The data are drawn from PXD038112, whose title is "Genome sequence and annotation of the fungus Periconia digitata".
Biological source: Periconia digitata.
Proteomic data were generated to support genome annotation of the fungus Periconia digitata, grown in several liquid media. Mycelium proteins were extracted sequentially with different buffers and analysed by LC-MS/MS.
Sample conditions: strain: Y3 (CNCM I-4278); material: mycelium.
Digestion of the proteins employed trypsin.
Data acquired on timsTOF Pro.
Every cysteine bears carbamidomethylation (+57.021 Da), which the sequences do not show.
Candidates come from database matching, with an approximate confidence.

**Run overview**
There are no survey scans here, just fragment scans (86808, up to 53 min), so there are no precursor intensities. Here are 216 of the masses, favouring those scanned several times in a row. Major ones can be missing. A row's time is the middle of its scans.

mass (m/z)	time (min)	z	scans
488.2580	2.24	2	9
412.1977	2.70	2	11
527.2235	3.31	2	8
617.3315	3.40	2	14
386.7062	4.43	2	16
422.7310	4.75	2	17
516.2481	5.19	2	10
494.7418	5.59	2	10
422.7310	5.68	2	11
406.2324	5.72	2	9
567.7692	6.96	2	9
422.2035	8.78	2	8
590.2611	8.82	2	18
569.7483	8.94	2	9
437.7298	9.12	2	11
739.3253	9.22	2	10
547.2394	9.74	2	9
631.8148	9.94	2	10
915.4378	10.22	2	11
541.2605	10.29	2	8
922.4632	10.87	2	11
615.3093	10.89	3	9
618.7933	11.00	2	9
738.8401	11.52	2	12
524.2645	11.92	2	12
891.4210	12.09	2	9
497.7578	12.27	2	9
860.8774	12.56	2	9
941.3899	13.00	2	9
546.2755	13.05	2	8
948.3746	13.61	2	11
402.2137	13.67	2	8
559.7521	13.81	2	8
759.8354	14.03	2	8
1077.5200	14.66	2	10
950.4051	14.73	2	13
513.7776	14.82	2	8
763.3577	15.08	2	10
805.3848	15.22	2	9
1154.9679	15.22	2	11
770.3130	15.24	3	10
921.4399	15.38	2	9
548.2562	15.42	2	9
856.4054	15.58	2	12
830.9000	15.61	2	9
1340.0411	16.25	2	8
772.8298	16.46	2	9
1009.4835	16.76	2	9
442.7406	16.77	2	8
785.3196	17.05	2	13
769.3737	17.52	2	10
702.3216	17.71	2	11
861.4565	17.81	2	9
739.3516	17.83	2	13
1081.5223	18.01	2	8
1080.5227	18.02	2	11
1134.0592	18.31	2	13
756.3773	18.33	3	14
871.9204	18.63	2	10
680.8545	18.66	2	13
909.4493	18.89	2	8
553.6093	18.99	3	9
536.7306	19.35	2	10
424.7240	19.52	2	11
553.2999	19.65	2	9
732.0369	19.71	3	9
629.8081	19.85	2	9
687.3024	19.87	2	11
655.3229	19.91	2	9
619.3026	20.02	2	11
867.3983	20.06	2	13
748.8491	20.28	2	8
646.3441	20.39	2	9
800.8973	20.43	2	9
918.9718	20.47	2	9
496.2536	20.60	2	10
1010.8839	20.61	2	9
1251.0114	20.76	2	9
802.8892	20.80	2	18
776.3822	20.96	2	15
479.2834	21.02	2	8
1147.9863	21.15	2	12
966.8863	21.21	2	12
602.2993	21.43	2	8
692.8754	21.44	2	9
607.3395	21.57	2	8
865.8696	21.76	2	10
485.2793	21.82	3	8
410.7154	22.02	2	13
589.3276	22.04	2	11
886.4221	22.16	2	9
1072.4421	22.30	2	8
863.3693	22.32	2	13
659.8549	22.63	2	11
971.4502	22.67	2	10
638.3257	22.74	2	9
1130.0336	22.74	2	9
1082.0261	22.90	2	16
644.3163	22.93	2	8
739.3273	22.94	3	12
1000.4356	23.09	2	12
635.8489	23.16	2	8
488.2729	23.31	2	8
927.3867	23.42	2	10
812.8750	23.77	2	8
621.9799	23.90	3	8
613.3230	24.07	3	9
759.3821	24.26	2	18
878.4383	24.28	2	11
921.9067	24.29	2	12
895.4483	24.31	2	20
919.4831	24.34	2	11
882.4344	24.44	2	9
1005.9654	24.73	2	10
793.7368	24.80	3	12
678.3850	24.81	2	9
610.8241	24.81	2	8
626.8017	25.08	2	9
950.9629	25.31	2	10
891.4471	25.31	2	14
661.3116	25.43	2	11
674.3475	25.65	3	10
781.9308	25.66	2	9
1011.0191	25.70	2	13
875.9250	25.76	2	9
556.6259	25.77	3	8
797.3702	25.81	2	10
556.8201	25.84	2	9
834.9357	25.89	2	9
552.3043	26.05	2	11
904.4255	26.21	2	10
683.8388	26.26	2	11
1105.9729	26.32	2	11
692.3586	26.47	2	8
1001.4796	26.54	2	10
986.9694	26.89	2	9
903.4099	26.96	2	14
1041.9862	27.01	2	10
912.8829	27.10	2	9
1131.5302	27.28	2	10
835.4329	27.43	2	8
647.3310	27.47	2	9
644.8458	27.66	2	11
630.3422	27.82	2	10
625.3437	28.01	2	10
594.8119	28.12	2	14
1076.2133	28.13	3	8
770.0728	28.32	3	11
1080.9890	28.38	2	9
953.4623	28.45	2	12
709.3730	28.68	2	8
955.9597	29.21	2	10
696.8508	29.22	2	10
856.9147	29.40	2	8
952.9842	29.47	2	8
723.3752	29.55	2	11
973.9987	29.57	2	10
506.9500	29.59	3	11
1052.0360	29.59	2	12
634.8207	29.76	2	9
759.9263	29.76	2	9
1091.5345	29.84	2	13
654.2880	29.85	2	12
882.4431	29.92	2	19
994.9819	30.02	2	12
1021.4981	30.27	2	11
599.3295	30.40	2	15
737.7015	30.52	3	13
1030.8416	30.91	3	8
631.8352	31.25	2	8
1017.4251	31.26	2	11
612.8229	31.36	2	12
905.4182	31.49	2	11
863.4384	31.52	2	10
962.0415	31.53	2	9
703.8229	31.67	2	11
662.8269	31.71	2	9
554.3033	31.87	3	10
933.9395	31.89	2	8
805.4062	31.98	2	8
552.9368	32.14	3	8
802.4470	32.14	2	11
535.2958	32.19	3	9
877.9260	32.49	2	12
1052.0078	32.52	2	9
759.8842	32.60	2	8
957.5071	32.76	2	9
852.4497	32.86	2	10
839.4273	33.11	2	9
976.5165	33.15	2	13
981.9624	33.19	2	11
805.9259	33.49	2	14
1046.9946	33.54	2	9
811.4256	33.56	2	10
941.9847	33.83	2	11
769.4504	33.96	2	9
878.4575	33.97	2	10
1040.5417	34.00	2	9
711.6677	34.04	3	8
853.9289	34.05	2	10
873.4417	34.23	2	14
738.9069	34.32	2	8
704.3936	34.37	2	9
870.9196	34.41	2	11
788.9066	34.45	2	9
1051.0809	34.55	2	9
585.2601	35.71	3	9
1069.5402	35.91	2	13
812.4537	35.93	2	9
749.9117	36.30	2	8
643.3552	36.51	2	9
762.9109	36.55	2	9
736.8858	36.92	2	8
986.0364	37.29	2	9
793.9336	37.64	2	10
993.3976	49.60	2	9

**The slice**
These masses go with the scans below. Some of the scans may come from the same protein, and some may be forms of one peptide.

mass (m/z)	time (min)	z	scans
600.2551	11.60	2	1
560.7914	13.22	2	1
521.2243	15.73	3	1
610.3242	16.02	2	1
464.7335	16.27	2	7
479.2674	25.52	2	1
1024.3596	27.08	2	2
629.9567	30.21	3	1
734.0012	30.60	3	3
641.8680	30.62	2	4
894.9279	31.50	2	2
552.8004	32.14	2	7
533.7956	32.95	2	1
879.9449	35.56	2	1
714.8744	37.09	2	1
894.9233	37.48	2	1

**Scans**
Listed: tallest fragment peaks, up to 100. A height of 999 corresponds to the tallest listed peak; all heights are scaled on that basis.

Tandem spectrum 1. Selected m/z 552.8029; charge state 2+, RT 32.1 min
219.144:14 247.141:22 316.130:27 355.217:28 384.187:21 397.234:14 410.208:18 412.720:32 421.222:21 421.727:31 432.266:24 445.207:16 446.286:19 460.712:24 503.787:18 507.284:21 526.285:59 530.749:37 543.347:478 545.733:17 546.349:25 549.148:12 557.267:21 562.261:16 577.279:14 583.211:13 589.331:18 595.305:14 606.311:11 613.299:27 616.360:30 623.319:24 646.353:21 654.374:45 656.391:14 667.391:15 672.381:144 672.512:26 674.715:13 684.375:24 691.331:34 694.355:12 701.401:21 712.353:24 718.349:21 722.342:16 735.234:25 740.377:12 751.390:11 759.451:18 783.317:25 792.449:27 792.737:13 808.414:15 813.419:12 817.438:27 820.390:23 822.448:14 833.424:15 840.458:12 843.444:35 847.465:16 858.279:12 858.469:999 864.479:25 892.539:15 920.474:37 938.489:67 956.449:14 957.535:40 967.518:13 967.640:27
Assignment: FVWEPSLVK (confidence 98%)
Source protein: T-complex protein 1 subunit eta (PDIGIT_LOCUS12057, A0A9W4UQ31)
What each peak is: 446.286 (y4) | 543.347 (y5) | 672.381 (y6) | 858.469 (y7) | 957.535 (y8) | 247.141 (b2) | 562.261 (b4) | 654.374 (y6-H2O) | 840.458 (y7-H2O) | 421.222 (y7-NH3^2) | 219.144 (a2)

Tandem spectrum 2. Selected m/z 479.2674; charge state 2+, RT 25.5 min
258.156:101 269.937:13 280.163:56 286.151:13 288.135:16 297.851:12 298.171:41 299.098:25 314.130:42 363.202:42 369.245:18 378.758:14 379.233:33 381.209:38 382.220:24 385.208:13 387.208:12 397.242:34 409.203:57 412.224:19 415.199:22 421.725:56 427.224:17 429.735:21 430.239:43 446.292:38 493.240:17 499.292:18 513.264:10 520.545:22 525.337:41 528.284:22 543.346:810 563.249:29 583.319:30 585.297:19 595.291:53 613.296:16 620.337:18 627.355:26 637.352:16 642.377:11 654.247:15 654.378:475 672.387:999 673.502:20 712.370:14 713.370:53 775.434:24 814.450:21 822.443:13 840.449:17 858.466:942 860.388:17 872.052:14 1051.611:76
Compared with scan 1, this peptide measures about 147.07 Da lighter. The peaks in common include scan 1's y4, y5, y6 and y7. Moved by the same mass: scan 1's b4 to 415.199 (b3 here).
Assignment: VWEPSLVK (confidence 98%)
Source protein: T-complex protein 1 subunit eta (PDIGIT_LOCUS12057, A0A9W4UQ31)
What each peak is: 446.292 (y4) | 543.346 (y5) | 672.387 (y6) | 858.466 (y7) | 429.735 (y7^2) | 286.151 (b2) | 415.199 (b3) | 712.370 (b6) | 525.337 (y5-H2O) | 654.378 (y6-H2O) | 840.449 (y7-H2O) | 258.156 (a2) | 387.208 (a3) | 280.163 (int PSL-H2O) | 298.171 (int PSL) | 314.130 (int EPS) | 397.242 (int PSLV)

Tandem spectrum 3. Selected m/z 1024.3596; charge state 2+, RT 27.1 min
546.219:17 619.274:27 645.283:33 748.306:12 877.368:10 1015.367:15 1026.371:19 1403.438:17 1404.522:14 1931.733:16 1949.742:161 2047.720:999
Assignment: MADLDVS[Phospho]DDEEEDEAER (confidence 85%); alternatively none of these (confidence 15%)
Source protein: Eukaryotic translation initiation factor 3 subunit J (HCR1, A0A9W4XUU4)
What each peak is: 619.274 (y5) | 748.306 (y6) | 1403.438 (y11) | 546.219 (b5) | 645.283 (b6) | 1404.522 (y12-H3PO4) | 1015.367 (prec-H2O^2) | 2047.720 (prec)

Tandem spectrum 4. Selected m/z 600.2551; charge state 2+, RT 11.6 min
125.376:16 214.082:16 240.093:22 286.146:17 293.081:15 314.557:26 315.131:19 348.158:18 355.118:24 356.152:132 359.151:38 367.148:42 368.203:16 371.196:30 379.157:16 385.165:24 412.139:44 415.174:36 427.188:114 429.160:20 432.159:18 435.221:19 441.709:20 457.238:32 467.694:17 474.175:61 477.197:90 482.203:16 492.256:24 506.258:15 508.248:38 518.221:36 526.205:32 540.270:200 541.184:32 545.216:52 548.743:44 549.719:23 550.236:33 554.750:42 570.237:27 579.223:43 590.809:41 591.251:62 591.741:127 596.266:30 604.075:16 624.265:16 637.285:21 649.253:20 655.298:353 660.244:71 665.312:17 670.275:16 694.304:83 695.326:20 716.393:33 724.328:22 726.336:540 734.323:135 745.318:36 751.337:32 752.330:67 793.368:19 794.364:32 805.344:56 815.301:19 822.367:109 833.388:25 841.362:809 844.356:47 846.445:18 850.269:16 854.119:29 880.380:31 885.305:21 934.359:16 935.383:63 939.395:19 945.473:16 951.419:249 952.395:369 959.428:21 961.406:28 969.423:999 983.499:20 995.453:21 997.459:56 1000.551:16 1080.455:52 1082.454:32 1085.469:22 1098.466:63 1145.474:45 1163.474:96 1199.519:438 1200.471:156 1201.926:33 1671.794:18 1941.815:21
Assignment: TEQDADLAHAE (confidence 99%)
Source protein: Eukaryotic translation initiation factor 3 subunit J (HCR1, A0A9W4XUU4)
What each peak is: 356.152 (y3) | 427.188 (y4) | 540.270 (y5) | 655.298 (y6) | 726.336 (y7) | 841.362 (y8) | 969.423 (y9) | 1098.466 (y10) | 359.151 (b3) | 474.175 (b4) | 545.216 (b5) | 660.244 (b6) | 844.356 (b8) | 637.285 (y6-H2O) | 951.419 (y9-H2O) | 952.395 (y9-NH3) | 1080.455 (y10-H2O) | 482.203 (b9-H2O^2) | 518.221 (b10-NH3^2) | 591.251 (prec-H2O^2) | 591.741 (prec-NH3^2)

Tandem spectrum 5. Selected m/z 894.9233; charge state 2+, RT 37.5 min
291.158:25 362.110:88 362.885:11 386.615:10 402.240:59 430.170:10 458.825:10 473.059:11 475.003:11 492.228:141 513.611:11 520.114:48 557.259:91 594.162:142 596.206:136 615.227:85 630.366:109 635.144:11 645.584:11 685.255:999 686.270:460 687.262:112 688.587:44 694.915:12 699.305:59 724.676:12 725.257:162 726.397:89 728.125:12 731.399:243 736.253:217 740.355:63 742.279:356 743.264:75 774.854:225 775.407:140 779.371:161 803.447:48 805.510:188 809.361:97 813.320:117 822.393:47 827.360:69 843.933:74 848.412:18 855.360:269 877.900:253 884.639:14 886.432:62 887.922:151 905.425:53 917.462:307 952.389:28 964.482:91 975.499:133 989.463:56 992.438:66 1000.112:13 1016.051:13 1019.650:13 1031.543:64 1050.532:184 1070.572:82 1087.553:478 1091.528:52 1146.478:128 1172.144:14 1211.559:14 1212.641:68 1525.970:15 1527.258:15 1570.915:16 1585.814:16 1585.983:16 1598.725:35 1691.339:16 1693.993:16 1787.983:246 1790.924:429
Assignment: QLCDNAGIDATDILNR (confidence 90%)
Source protein: T-complex protein 1 subunit eta (PDIGIT_LOCUS12057, A0A9W4UQ31)
What each peak is: 402.240 (y3) | 630.366 (y5) | 731.399 (y6) | 917.462 (y8) | 1087.553 (y10) | 822.393 (y15-NH3^2) | 685.255 (b6-NH3) | 742.279 (b7-NH3) | 855.360 (b8-NH3) | 886.432 (prec-NH3^2)

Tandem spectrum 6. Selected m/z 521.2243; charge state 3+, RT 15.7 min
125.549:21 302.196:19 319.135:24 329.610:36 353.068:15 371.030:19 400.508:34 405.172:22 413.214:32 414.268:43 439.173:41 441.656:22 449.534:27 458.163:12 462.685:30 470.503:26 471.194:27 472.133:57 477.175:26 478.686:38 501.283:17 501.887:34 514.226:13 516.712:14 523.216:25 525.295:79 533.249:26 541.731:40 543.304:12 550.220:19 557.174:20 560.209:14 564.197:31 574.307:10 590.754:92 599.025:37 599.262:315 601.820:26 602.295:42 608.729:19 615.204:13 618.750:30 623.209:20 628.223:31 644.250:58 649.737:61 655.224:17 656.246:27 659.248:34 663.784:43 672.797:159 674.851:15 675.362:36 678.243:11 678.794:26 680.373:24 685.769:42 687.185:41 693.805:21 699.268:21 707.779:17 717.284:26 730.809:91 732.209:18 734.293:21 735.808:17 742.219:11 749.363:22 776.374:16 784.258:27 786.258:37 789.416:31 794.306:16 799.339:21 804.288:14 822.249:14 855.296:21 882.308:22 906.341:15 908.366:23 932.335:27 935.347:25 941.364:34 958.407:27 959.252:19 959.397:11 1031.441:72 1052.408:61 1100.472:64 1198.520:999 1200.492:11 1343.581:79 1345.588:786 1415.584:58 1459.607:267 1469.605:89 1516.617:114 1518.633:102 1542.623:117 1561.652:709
Assignment: unidentified

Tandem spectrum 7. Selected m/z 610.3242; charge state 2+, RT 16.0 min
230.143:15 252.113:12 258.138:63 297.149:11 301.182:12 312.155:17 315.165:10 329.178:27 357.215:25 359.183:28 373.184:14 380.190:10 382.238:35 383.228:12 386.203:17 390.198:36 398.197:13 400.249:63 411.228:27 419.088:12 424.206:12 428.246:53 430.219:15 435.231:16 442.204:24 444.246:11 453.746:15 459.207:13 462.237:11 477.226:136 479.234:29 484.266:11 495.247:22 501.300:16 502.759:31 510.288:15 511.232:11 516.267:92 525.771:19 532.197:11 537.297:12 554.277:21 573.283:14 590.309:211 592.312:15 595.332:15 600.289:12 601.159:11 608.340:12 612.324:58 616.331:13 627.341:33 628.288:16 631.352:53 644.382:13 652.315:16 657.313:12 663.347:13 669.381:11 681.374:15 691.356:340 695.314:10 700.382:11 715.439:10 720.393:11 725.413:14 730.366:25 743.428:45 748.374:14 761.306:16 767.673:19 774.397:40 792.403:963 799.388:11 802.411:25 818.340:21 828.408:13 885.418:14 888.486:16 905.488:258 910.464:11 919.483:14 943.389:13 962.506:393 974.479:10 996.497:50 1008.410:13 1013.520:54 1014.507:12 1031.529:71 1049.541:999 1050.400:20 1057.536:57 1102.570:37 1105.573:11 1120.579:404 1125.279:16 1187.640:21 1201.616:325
Assignment: VASGLTTLSNEK (confidence 99%)
Source protein: Eukaryotic translation initiation factor 3 subunit J (HCR1, A0A9W4XUU4)
What each peak is: 390.198 (y3) | 477.226 (y4) | 590.309 (y5) | 691.356 (y6) | 792.403 (y7) | 905.488 (y8) | 962.506 (y9) | 1049.541 (y10) | 1120.579 (y11) | 315.165 (b4) | 428.246 (b5) | 743.428 (b8) | 573.283 (y5-NH3) | 774.397 (y7-H2O) | 444.246 (y8-H2O^2) | 1031.529 (y10-H2O) | 516.267 (y10-H2O^2) | 1102.570 (y11-H2O) | 297.149 (b4-H2O) | 612.324 (b7-H2O) | 725.413 (b8-H2O) | 329.178 (int ASGL)

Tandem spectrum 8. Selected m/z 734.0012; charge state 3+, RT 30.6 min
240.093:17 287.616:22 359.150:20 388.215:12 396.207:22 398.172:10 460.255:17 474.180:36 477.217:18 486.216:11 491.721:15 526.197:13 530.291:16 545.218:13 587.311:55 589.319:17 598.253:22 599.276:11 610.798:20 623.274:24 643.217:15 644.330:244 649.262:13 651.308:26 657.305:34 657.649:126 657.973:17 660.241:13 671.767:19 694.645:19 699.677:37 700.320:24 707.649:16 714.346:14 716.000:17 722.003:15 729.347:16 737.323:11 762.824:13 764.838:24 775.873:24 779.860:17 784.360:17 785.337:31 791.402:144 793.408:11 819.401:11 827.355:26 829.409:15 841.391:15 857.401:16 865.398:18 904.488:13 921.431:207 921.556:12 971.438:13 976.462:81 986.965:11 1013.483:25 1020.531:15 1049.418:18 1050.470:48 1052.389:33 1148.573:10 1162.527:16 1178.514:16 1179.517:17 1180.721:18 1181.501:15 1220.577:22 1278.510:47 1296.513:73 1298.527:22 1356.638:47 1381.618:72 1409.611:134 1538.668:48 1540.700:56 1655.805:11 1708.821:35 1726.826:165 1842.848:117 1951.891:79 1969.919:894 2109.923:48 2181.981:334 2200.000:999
Compared with scan 4, the neutral mass is about 1000.49 Da heavier. Recurring here: that scan's b3, b4, b5 and b6. Moved by the same mass: scan 4's y3 to 1356.638 (y14 here), y6 to 1655.805 (y17 here), y7 to 1726.826 (y18 here), y9 to 1969.919 (y20 here).
Assignment: TEQDADLAHAEDLFGGAASGPK (confidence 99%)
Source protein: Eukaryotic translation initiation factor 3 subunit J (HCR1, A0A9W4XUU4)
What each peak is: 388.215 (y4) | 530.291 (y6) | 587.311 (y7) | 644.330 (y8) | 791.402 (y9) | 396.207 (y9^2) | 904.488 (y10) | 1356.638 (y14) | 714.346 (y15^2) | 1655.805 (y17) | 1726.826 (y18) | 921.431 (y19^2) | 1969.919 (y20) | 657.305 (y20^3) | 700.320 (y21^3) | 359.150 (b3) | 474.180 (b4) | 545.218 (b5) | 660.241 (b6) | 1181.501 (b11) | 1296.513 (b12) | 1409.611 (b13) | 819.401 (y17-H2O^2) | 1708.821 (y18-H2O) | 1951.891 (y20-H2O) | 976.462 (y20-H2O^2) | 643.217 (b6-NH3) | 1278.510 (b12-H2O) | 1538.668 (b14-H2O) | 827.355 (b16-NH3^2) | 1381.618 (a13) | 2200.000 (prec)

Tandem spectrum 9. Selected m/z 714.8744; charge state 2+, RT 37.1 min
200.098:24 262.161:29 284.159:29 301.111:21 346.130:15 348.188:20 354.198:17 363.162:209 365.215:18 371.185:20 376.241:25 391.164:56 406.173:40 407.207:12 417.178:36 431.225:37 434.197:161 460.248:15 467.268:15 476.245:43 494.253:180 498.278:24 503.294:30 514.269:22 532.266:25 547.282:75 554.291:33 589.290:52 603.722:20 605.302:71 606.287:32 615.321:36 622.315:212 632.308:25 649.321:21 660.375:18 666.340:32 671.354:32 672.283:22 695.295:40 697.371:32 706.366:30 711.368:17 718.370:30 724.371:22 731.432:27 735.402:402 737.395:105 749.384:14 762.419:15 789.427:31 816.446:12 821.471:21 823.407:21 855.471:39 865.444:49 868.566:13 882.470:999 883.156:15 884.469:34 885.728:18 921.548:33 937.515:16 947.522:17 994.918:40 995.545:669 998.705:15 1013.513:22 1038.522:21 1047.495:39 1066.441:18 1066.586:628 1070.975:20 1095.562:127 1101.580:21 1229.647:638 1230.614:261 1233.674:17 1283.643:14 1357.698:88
Assignment: AQYALFLQEFAK (confidence 99%)
Source protein: Eukaryotic translation initiation factor 3 subunit J (HCR1, A0A9W4XUU4)
What each peak is: 365.215 (y3) | 494.253 (y4) | 622.315 (y5) | 735.402 (y6) | 882.470 (y7) | 995.545 (y8) | 498.278 (y8^2) | 1066.586 (y9) | 1229.647 (y10) | 615.321 (y10^2) | 1357.698 (y11) | 200.098 (b2) | 363.162 (b3) | 434.197 (b4) | 547.282 (b5) | 348.188 (y3-NH3) | 476.245 (y4-H2O) | 718.370 (y6-NH3) | 865.444 (y7-NH3) | 346.130 (b3-NH3) | 417.178 (b4-NH3) | 789.427 (b7-H2O) | 1047.495 (b9-NH3) | 706.366 (prec-NH3^2)

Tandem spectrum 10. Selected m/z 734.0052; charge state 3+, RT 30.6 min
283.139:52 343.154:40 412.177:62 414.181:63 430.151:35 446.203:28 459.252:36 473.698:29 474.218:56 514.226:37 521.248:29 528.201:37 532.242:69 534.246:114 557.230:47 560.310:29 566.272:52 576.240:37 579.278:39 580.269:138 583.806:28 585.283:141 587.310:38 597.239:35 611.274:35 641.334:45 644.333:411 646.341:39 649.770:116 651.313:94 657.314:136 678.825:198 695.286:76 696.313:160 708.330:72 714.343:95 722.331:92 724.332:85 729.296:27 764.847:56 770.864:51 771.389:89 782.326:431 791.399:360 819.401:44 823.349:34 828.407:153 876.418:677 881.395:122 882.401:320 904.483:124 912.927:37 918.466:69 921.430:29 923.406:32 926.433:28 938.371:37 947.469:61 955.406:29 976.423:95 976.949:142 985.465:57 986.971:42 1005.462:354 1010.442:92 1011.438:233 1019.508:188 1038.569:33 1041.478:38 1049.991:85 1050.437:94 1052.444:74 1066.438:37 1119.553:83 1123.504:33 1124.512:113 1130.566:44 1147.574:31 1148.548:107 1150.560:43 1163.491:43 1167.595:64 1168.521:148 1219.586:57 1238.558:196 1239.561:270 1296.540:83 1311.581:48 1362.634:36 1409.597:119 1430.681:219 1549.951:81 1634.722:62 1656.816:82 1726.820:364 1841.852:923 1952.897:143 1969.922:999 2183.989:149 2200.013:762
Same precursor as scan 8 and at about the same time. Shared peaks include that scan's y7, y8, y9, y10, y15^2, y18, y19^2 and y20.
Assignment: TEQDADLAHAEDLFGGAASGPK (confidence 99%)
Source protein: Eukaryotic translation initiation factor 3 subunit J (HCR1, A0A9W4XUU4)
What each peak is: 459.252 (y5) | 587.310 (y7) | 644.333 (y8) | 791.399 (y9) | 904.483 (y10) | 1019.508 (y11) | 1148.548 (y12) | 1219.586 (y13) | 678.825 (y14^2) | 714.343 (y15^2) | 828.407 (y17^2) | 1726.820 (y18) | 1841.852 (y19) | 921.430 (y19^2) | 1969.922 (y20) | 985.465 (y20^2) | 1409.597 (b13) | 819.401 (y17-H2O^2) | 1952.897 (y20-NH3) | 976.949 (y20-NH3^2) | 1163.491 (b11-H2O) | 430.151 (int QDAD)
Looks chimeric with: NIDLEVSDEEFR [z=2] - 580.269 (y4) | 585.283 (b5) | 782.326 (y6) | 881.395 (y7)

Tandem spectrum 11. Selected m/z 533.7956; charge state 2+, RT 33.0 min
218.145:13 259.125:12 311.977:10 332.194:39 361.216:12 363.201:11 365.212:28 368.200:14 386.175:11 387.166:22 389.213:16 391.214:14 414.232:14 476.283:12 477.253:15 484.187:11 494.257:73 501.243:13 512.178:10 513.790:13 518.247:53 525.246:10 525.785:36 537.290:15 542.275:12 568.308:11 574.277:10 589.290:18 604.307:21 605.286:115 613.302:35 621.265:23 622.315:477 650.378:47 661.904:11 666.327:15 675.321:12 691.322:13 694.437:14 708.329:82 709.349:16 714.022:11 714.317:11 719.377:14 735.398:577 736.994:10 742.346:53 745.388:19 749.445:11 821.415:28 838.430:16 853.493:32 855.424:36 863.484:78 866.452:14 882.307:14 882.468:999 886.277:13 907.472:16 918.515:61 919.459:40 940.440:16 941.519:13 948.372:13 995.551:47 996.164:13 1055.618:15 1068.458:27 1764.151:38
Compared with scan 9, the neutral mass is about 362.16 Da lighter. Recurring here: scan 9's y3, y4, y5, y6, y7 and y8.
Assignment: ALFLQEFAK (confidence 99%)
Source protein: Eukaryotic translation initiation factor 3 subunit J (HCR1, A0A9W4XUU4)
What each peak is: 218.145 (y2) | 365.212 (y3) | 494.257 (y4) | 622.315 (y5) | 735.398 (y6) | 368.200 (y6^2) | 882.468 (y7) | 995.551 (y8) | 332.194 (b3) | 604.307 (y5-H2O) | 605.286 (y5-NH3) | 389.213 (int FLQ)

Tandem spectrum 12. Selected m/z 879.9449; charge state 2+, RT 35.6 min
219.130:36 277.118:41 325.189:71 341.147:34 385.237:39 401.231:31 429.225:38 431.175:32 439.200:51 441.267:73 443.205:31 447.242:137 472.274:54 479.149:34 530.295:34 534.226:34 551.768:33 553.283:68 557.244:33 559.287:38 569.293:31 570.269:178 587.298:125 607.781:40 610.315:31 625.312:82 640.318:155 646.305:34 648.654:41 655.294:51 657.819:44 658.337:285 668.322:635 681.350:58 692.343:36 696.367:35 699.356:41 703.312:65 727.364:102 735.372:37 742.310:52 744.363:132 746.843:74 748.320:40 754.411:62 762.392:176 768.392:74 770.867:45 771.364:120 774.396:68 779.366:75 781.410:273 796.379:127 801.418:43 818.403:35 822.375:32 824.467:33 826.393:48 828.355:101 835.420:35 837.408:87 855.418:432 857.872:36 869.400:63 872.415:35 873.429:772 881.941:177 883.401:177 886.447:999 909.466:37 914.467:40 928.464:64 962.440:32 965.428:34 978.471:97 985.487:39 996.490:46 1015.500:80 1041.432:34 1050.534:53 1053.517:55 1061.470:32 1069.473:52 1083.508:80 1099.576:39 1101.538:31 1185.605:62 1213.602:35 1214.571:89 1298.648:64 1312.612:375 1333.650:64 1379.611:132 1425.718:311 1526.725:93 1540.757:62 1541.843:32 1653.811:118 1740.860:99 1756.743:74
Assignment: AVTLSDASQPDQVIDLS (confidence 99%)
Source protein: Eukaryotic translation initiation factor 3 subunit J (HCR1, A0A9W4XUU4)
What each peak is: 219.130 (y2) | 447.242 (y4) | 886.447 (y8) | 1101.538 (y10) | 385.237 (b4) | 472.274 (b5) | 587.298 (b6) | 658.337 (b7) | 873.429 (b9) | 1312.612 (b13) | 1425.718 (b14) | 1540.757 (b15) | 1653.811 (b16) | 429.225 (y4-H2O) | 996.490 (y9-H2O) | 1083.508 (y10-H2O) | 569.293 (b6-H2O) | 640.318 (b7-H2O) | 727.364 (b8-H2O) | 855.418 (b9-H2O) | 441.267 (int VIDL) | 668.322 (int PDQVID)

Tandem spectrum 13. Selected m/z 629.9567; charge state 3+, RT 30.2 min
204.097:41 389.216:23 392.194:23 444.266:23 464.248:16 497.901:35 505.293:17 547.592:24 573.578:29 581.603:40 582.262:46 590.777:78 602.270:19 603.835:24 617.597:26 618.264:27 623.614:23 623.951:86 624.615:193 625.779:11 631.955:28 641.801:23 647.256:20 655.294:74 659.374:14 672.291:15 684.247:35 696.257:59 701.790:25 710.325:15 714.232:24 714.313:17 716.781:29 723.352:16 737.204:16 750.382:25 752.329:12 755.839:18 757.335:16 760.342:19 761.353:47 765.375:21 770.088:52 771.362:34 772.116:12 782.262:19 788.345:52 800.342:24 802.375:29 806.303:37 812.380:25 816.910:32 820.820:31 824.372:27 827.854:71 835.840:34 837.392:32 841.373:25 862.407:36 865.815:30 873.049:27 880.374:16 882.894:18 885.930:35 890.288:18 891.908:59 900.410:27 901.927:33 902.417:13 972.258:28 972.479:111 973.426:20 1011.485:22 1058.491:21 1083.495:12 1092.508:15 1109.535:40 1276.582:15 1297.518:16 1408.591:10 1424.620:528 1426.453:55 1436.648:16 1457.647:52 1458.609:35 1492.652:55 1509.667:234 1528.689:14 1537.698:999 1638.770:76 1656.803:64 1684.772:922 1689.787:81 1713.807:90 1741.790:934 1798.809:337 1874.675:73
Assignment: KTEQDADLAHAEDLFGGA (confidence 95%)
Source protein: Eukaryotic translation initiation factor 3 subunit J (HCR1, A0A9W4XUU4)
What each peak is: 204.097 (y3) | 464.248 (y5) | 880.374 (y17^2) | 602.270 (b5) | 788.345 (b7) | 972.479 (b9) | 1109.535 (b10) | 590.777 (b11^2) | 655.294 (b12^2) | 1424.620 (b13) | 1537.698 (b14) | 1684.772 (b15) | 1741.790 (b16) | 1798.809 (b17) | 761.353 (y8-H2O) | 1092.508 (b10-NH3) | 582.262 (b11-NH3^2) | 760.342 (b14-H2O^2) | 862.407 (b16-H2O^2) | 1713.807 (a16) | 623.951 (prec-H2O^3)

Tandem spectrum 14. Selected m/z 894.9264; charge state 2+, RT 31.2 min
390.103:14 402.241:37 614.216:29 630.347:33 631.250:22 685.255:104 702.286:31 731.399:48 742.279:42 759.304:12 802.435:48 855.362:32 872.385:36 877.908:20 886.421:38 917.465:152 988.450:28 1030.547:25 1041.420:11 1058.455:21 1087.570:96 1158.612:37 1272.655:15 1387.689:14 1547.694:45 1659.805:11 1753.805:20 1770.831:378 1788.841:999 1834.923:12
The same precursor as scan 5, but 6 min earlier. Recurring here: scan 5's y3, y6, y8 and y10.
Assignment: QLCDNAGIDATDILNR (confidence 99%)
Source protein: T-complex protein 1 subunit eta (PDIGIT_LOCUS12057, A0A9W4UQ31)
What each peak is: 402.241 (y3) | 630.347 (y5) | 731.399 (y6) | 802.435 (y7) | 917.465 (y8) | 1030.547 (y9) | 1087.570 (y10) | 1158.612 (y11) | 1272.655 (y12) | 1387.689 (y13) | 1547.694 (y14) | 631.250 (b5) | 702.286 (b6) | 759.304 (b7) | 872.385 (b8) | 1058.455 (b10) | 614.216 (b5-NH3) | 685.255 (b6-NH3) | 742.279 (b7-NH3) | 855.362 (b8-NH3) | 1041.420 (b10-NH3) | 886.421 (prec-NH3^2) | 1788.841 (prec) | 390.103 (int CDN)

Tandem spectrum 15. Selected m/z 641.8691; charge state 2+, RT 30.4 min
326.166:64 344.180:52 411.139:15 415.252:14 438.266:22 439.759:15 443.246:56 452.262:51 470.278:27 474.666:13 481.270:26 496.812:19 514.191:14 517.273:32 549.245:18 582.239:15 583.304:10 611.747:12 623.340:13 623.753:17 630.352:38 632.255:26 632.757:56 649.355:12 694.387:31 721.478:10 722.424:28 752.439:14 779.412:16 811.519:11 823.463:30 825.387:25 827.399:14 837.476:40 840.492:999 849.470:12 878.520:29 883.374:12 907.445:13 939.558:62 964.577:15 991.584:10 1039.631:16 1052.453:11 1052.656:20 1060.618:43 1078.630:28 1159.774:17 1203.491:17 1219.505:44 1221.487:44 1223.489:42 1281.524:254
Assignment: ETLVPLINANAK (confidence 90%)
Source protein: Eukaryotic translation initiation factor 3 subunit J (HCR1, A0A9W4XUU4)
What each peak is: 517.273 (y5) | 630.352 (y6) | 840.492 (y8) | 939.558 (y9) | 470.278 (y9^2) | 1052.656 (y10) | 344.180 (b3) | 443.246 (b4) | 823.463 (y8-NH3) | 326.166 (b3-H2O) | 415.252 (a4) | 438.266 (int PLIN)

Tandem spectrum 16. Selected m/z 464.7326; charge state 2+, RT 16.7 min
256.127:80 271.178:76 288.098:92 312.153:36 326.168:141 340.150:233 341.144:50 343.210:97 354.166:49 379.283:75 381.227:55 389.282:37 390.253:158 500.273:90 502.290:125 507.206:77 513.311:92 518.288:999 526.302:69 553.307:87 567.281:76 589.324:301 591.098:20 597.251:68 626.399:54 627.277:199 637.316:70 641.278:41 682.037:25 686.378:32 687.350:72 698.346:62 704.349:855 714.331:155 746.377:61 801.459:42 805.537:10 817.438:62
Assignment: [Gln->pyro-Glu]-QDIAEEIK (confidence 25%); alternatively none of these (confidence 75%)
Source protein: Cnl2/NKP2 family protein (PDIGIT_LOCUS1553, A0A9W4XE45), if the peptide is right
What each peak is: 518.288 (y4) | 589.324 (y5) | 817.438 (y7) | 340.150 (b3) | 500.273 (y4-H2O) | 312.153 (a3)

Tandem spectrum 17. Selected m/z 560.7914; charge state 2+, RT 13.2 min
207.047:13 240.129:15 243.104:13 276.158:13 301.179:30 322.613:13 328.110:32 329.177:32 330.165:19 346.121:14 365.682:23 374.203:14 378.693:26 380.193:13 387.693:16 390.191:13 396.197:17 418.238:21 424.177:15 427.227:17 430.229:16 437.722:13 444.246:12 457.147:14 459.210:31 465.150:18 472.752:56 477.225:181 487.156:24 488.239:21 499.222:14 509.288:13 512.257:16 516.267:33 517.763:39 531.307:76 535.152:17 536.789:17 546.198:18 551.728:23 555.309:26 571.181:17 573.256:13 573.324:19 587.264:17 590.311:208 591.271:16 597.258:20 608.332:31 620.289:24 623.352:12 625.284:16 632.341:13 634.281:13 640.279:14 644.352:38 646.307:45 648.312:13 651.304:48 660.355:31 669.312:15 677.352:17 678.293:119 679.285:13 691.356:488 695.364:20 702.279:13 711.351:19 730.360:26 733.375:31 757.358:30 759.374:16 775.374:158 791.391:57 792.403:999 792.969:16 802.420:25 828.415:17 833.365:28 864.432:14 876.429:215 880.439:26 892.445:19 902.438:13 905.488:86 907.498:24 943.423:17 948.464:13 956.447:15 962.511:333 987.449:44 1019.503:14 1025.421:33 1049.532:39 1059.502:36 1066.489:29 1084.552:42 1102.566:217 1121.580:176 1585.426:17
Against scan 7, this peptide measures about 99.07 Da lighter. Recurring here: that scan's y3, y4, y5, y6, y7, y8, y9 and y10. Shifted by that mass: that scan's b5 to 329.177 (b4 here), b8 to 644.352 (b7 here).
Assignment: ASGLTTLSNEK (confidence 99%)
Source protein: Eukaryotic translation initiation factor 3 subunit J (HCR1, A0A9W4XUU4)
What each peak is: 276.158 (y2) | 390.191 (y3) | 477.225 (y4) | 590.311 (y5) | 691.356 (y6) | 792.403 (y7) | 905.488 (y8) | 962.511 (y9) | 1049.532 (y10) | 329.177 (b4) | 430.229 (b5) | 644.352 (b7) | 459.210 (y4-H2O) | 775.374 (y7-NH3) | 387.693 (y7-H2O^2) | 444.246 (y8-H2O^2) | 472.752 (y9-H2O^2) | 516.267 (y10-H2O^2) | 828.415 (b9-NH3) | 956.447 (b10-H2O)

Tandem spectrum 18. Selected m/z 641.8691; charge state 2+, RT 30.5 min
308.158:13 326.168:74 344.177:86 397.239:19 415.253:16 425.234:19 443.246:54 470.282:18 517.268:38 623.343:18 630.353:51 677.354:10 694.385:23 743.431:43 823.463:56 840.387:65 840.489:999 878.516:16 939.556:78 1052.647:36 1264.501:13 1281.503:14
Same precursor as scan 15 and at about the same time. Shared peaks include that scan's b3, b4, y5, y6, y8, y9, y9^2 and y10.
Assignment: ETLVPLINANAK (confidence 99%)
Source protein: Eukaryotic translation initiation factor 3 subunit J (HCR1, A0A9W4XUU4)
What each peak is: 517.268 (y5) | 630.353 (y6) | 743.431 (y7) | 840.489 (y8) | 939.556 (y9) | 470.282 (y9^2) | 1052.647 (y10) | 344.177 (b3) | 443.246 (b4) | 823.463 (y8-NH3) | 326.168 (b3-H2O) | 425.234 (b4-H2O) | 415.253 (a4) | 623.343 (int PLINAN)

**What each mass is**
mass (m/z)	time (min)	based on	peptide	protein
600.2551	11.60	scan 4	TEQDADLAHAE	HCR1
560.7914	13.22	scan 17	ASGLTTLSNEK	HCR1
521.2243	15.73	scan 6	unknown	-
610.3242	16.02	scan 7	VASGLTTLSNEK	HCR1
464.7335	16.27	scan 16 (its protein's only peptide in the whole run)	[Gln->pyro-Glu]-QDIAEEIK (only a guess)	Cnl2/NKP2 family protein (A0A9W4XE45), if the peptide is right (rests on one peptide)
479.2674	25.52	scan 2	VWEPSLVK	T-complex protein 1 subunit eta (A0A9W4UQ31)
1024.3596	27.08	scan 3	MADLDVS[Phospho]DDEEEDEAER	HCR1
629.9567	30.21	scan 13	KTEQDADLAHAEDLFGGA	HCR1
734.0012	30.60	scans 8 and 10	TEQDADLAHAEDLFGGAASGPK	HCR1
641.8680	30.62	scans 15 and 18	ETLVPLINANAK	HCR1
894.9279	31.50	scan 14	QLCDNAGIDATDILNR	T-complex protein 1 subunit eta (A0A9W4UQ31)
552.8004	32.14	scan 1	FVWEPSLVK	T-complex protein 1 subunit eta (A0A9W4UQ31)
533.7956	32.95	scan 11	ALFLQEFAK	HCR1
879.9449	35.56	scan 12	AVTLSDASQPDQVIDLS	HCR1
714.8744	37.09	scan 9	AQYALFLQEFAK	HCR1
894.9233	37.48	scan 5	QLCDNAGIDATDILNR	T-complex protein 1 subunit eta (A0A9W4UQ31)

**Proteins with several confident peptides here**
- Scans 1, 2, 5 and 14: 3 peptides of T-complex protein 1 subunit eta (PDIGIT_LOCUS12057, A0A9W4UQ31). These scans cover residues 451-466 and 494-502 of its 559 residues.
- Scans 3, 4, 7, 8, 9, 10, 11, 12, 13, 15, 17 and 18: 10 peptides of Eukaryotic translation initiation factor 3 subunit J (HCR1, A0A9W4XUU4). These scans cover residues 91-107, 113-135, 141-157, 175-186, 188-199 and 213-224 of its 268 residues.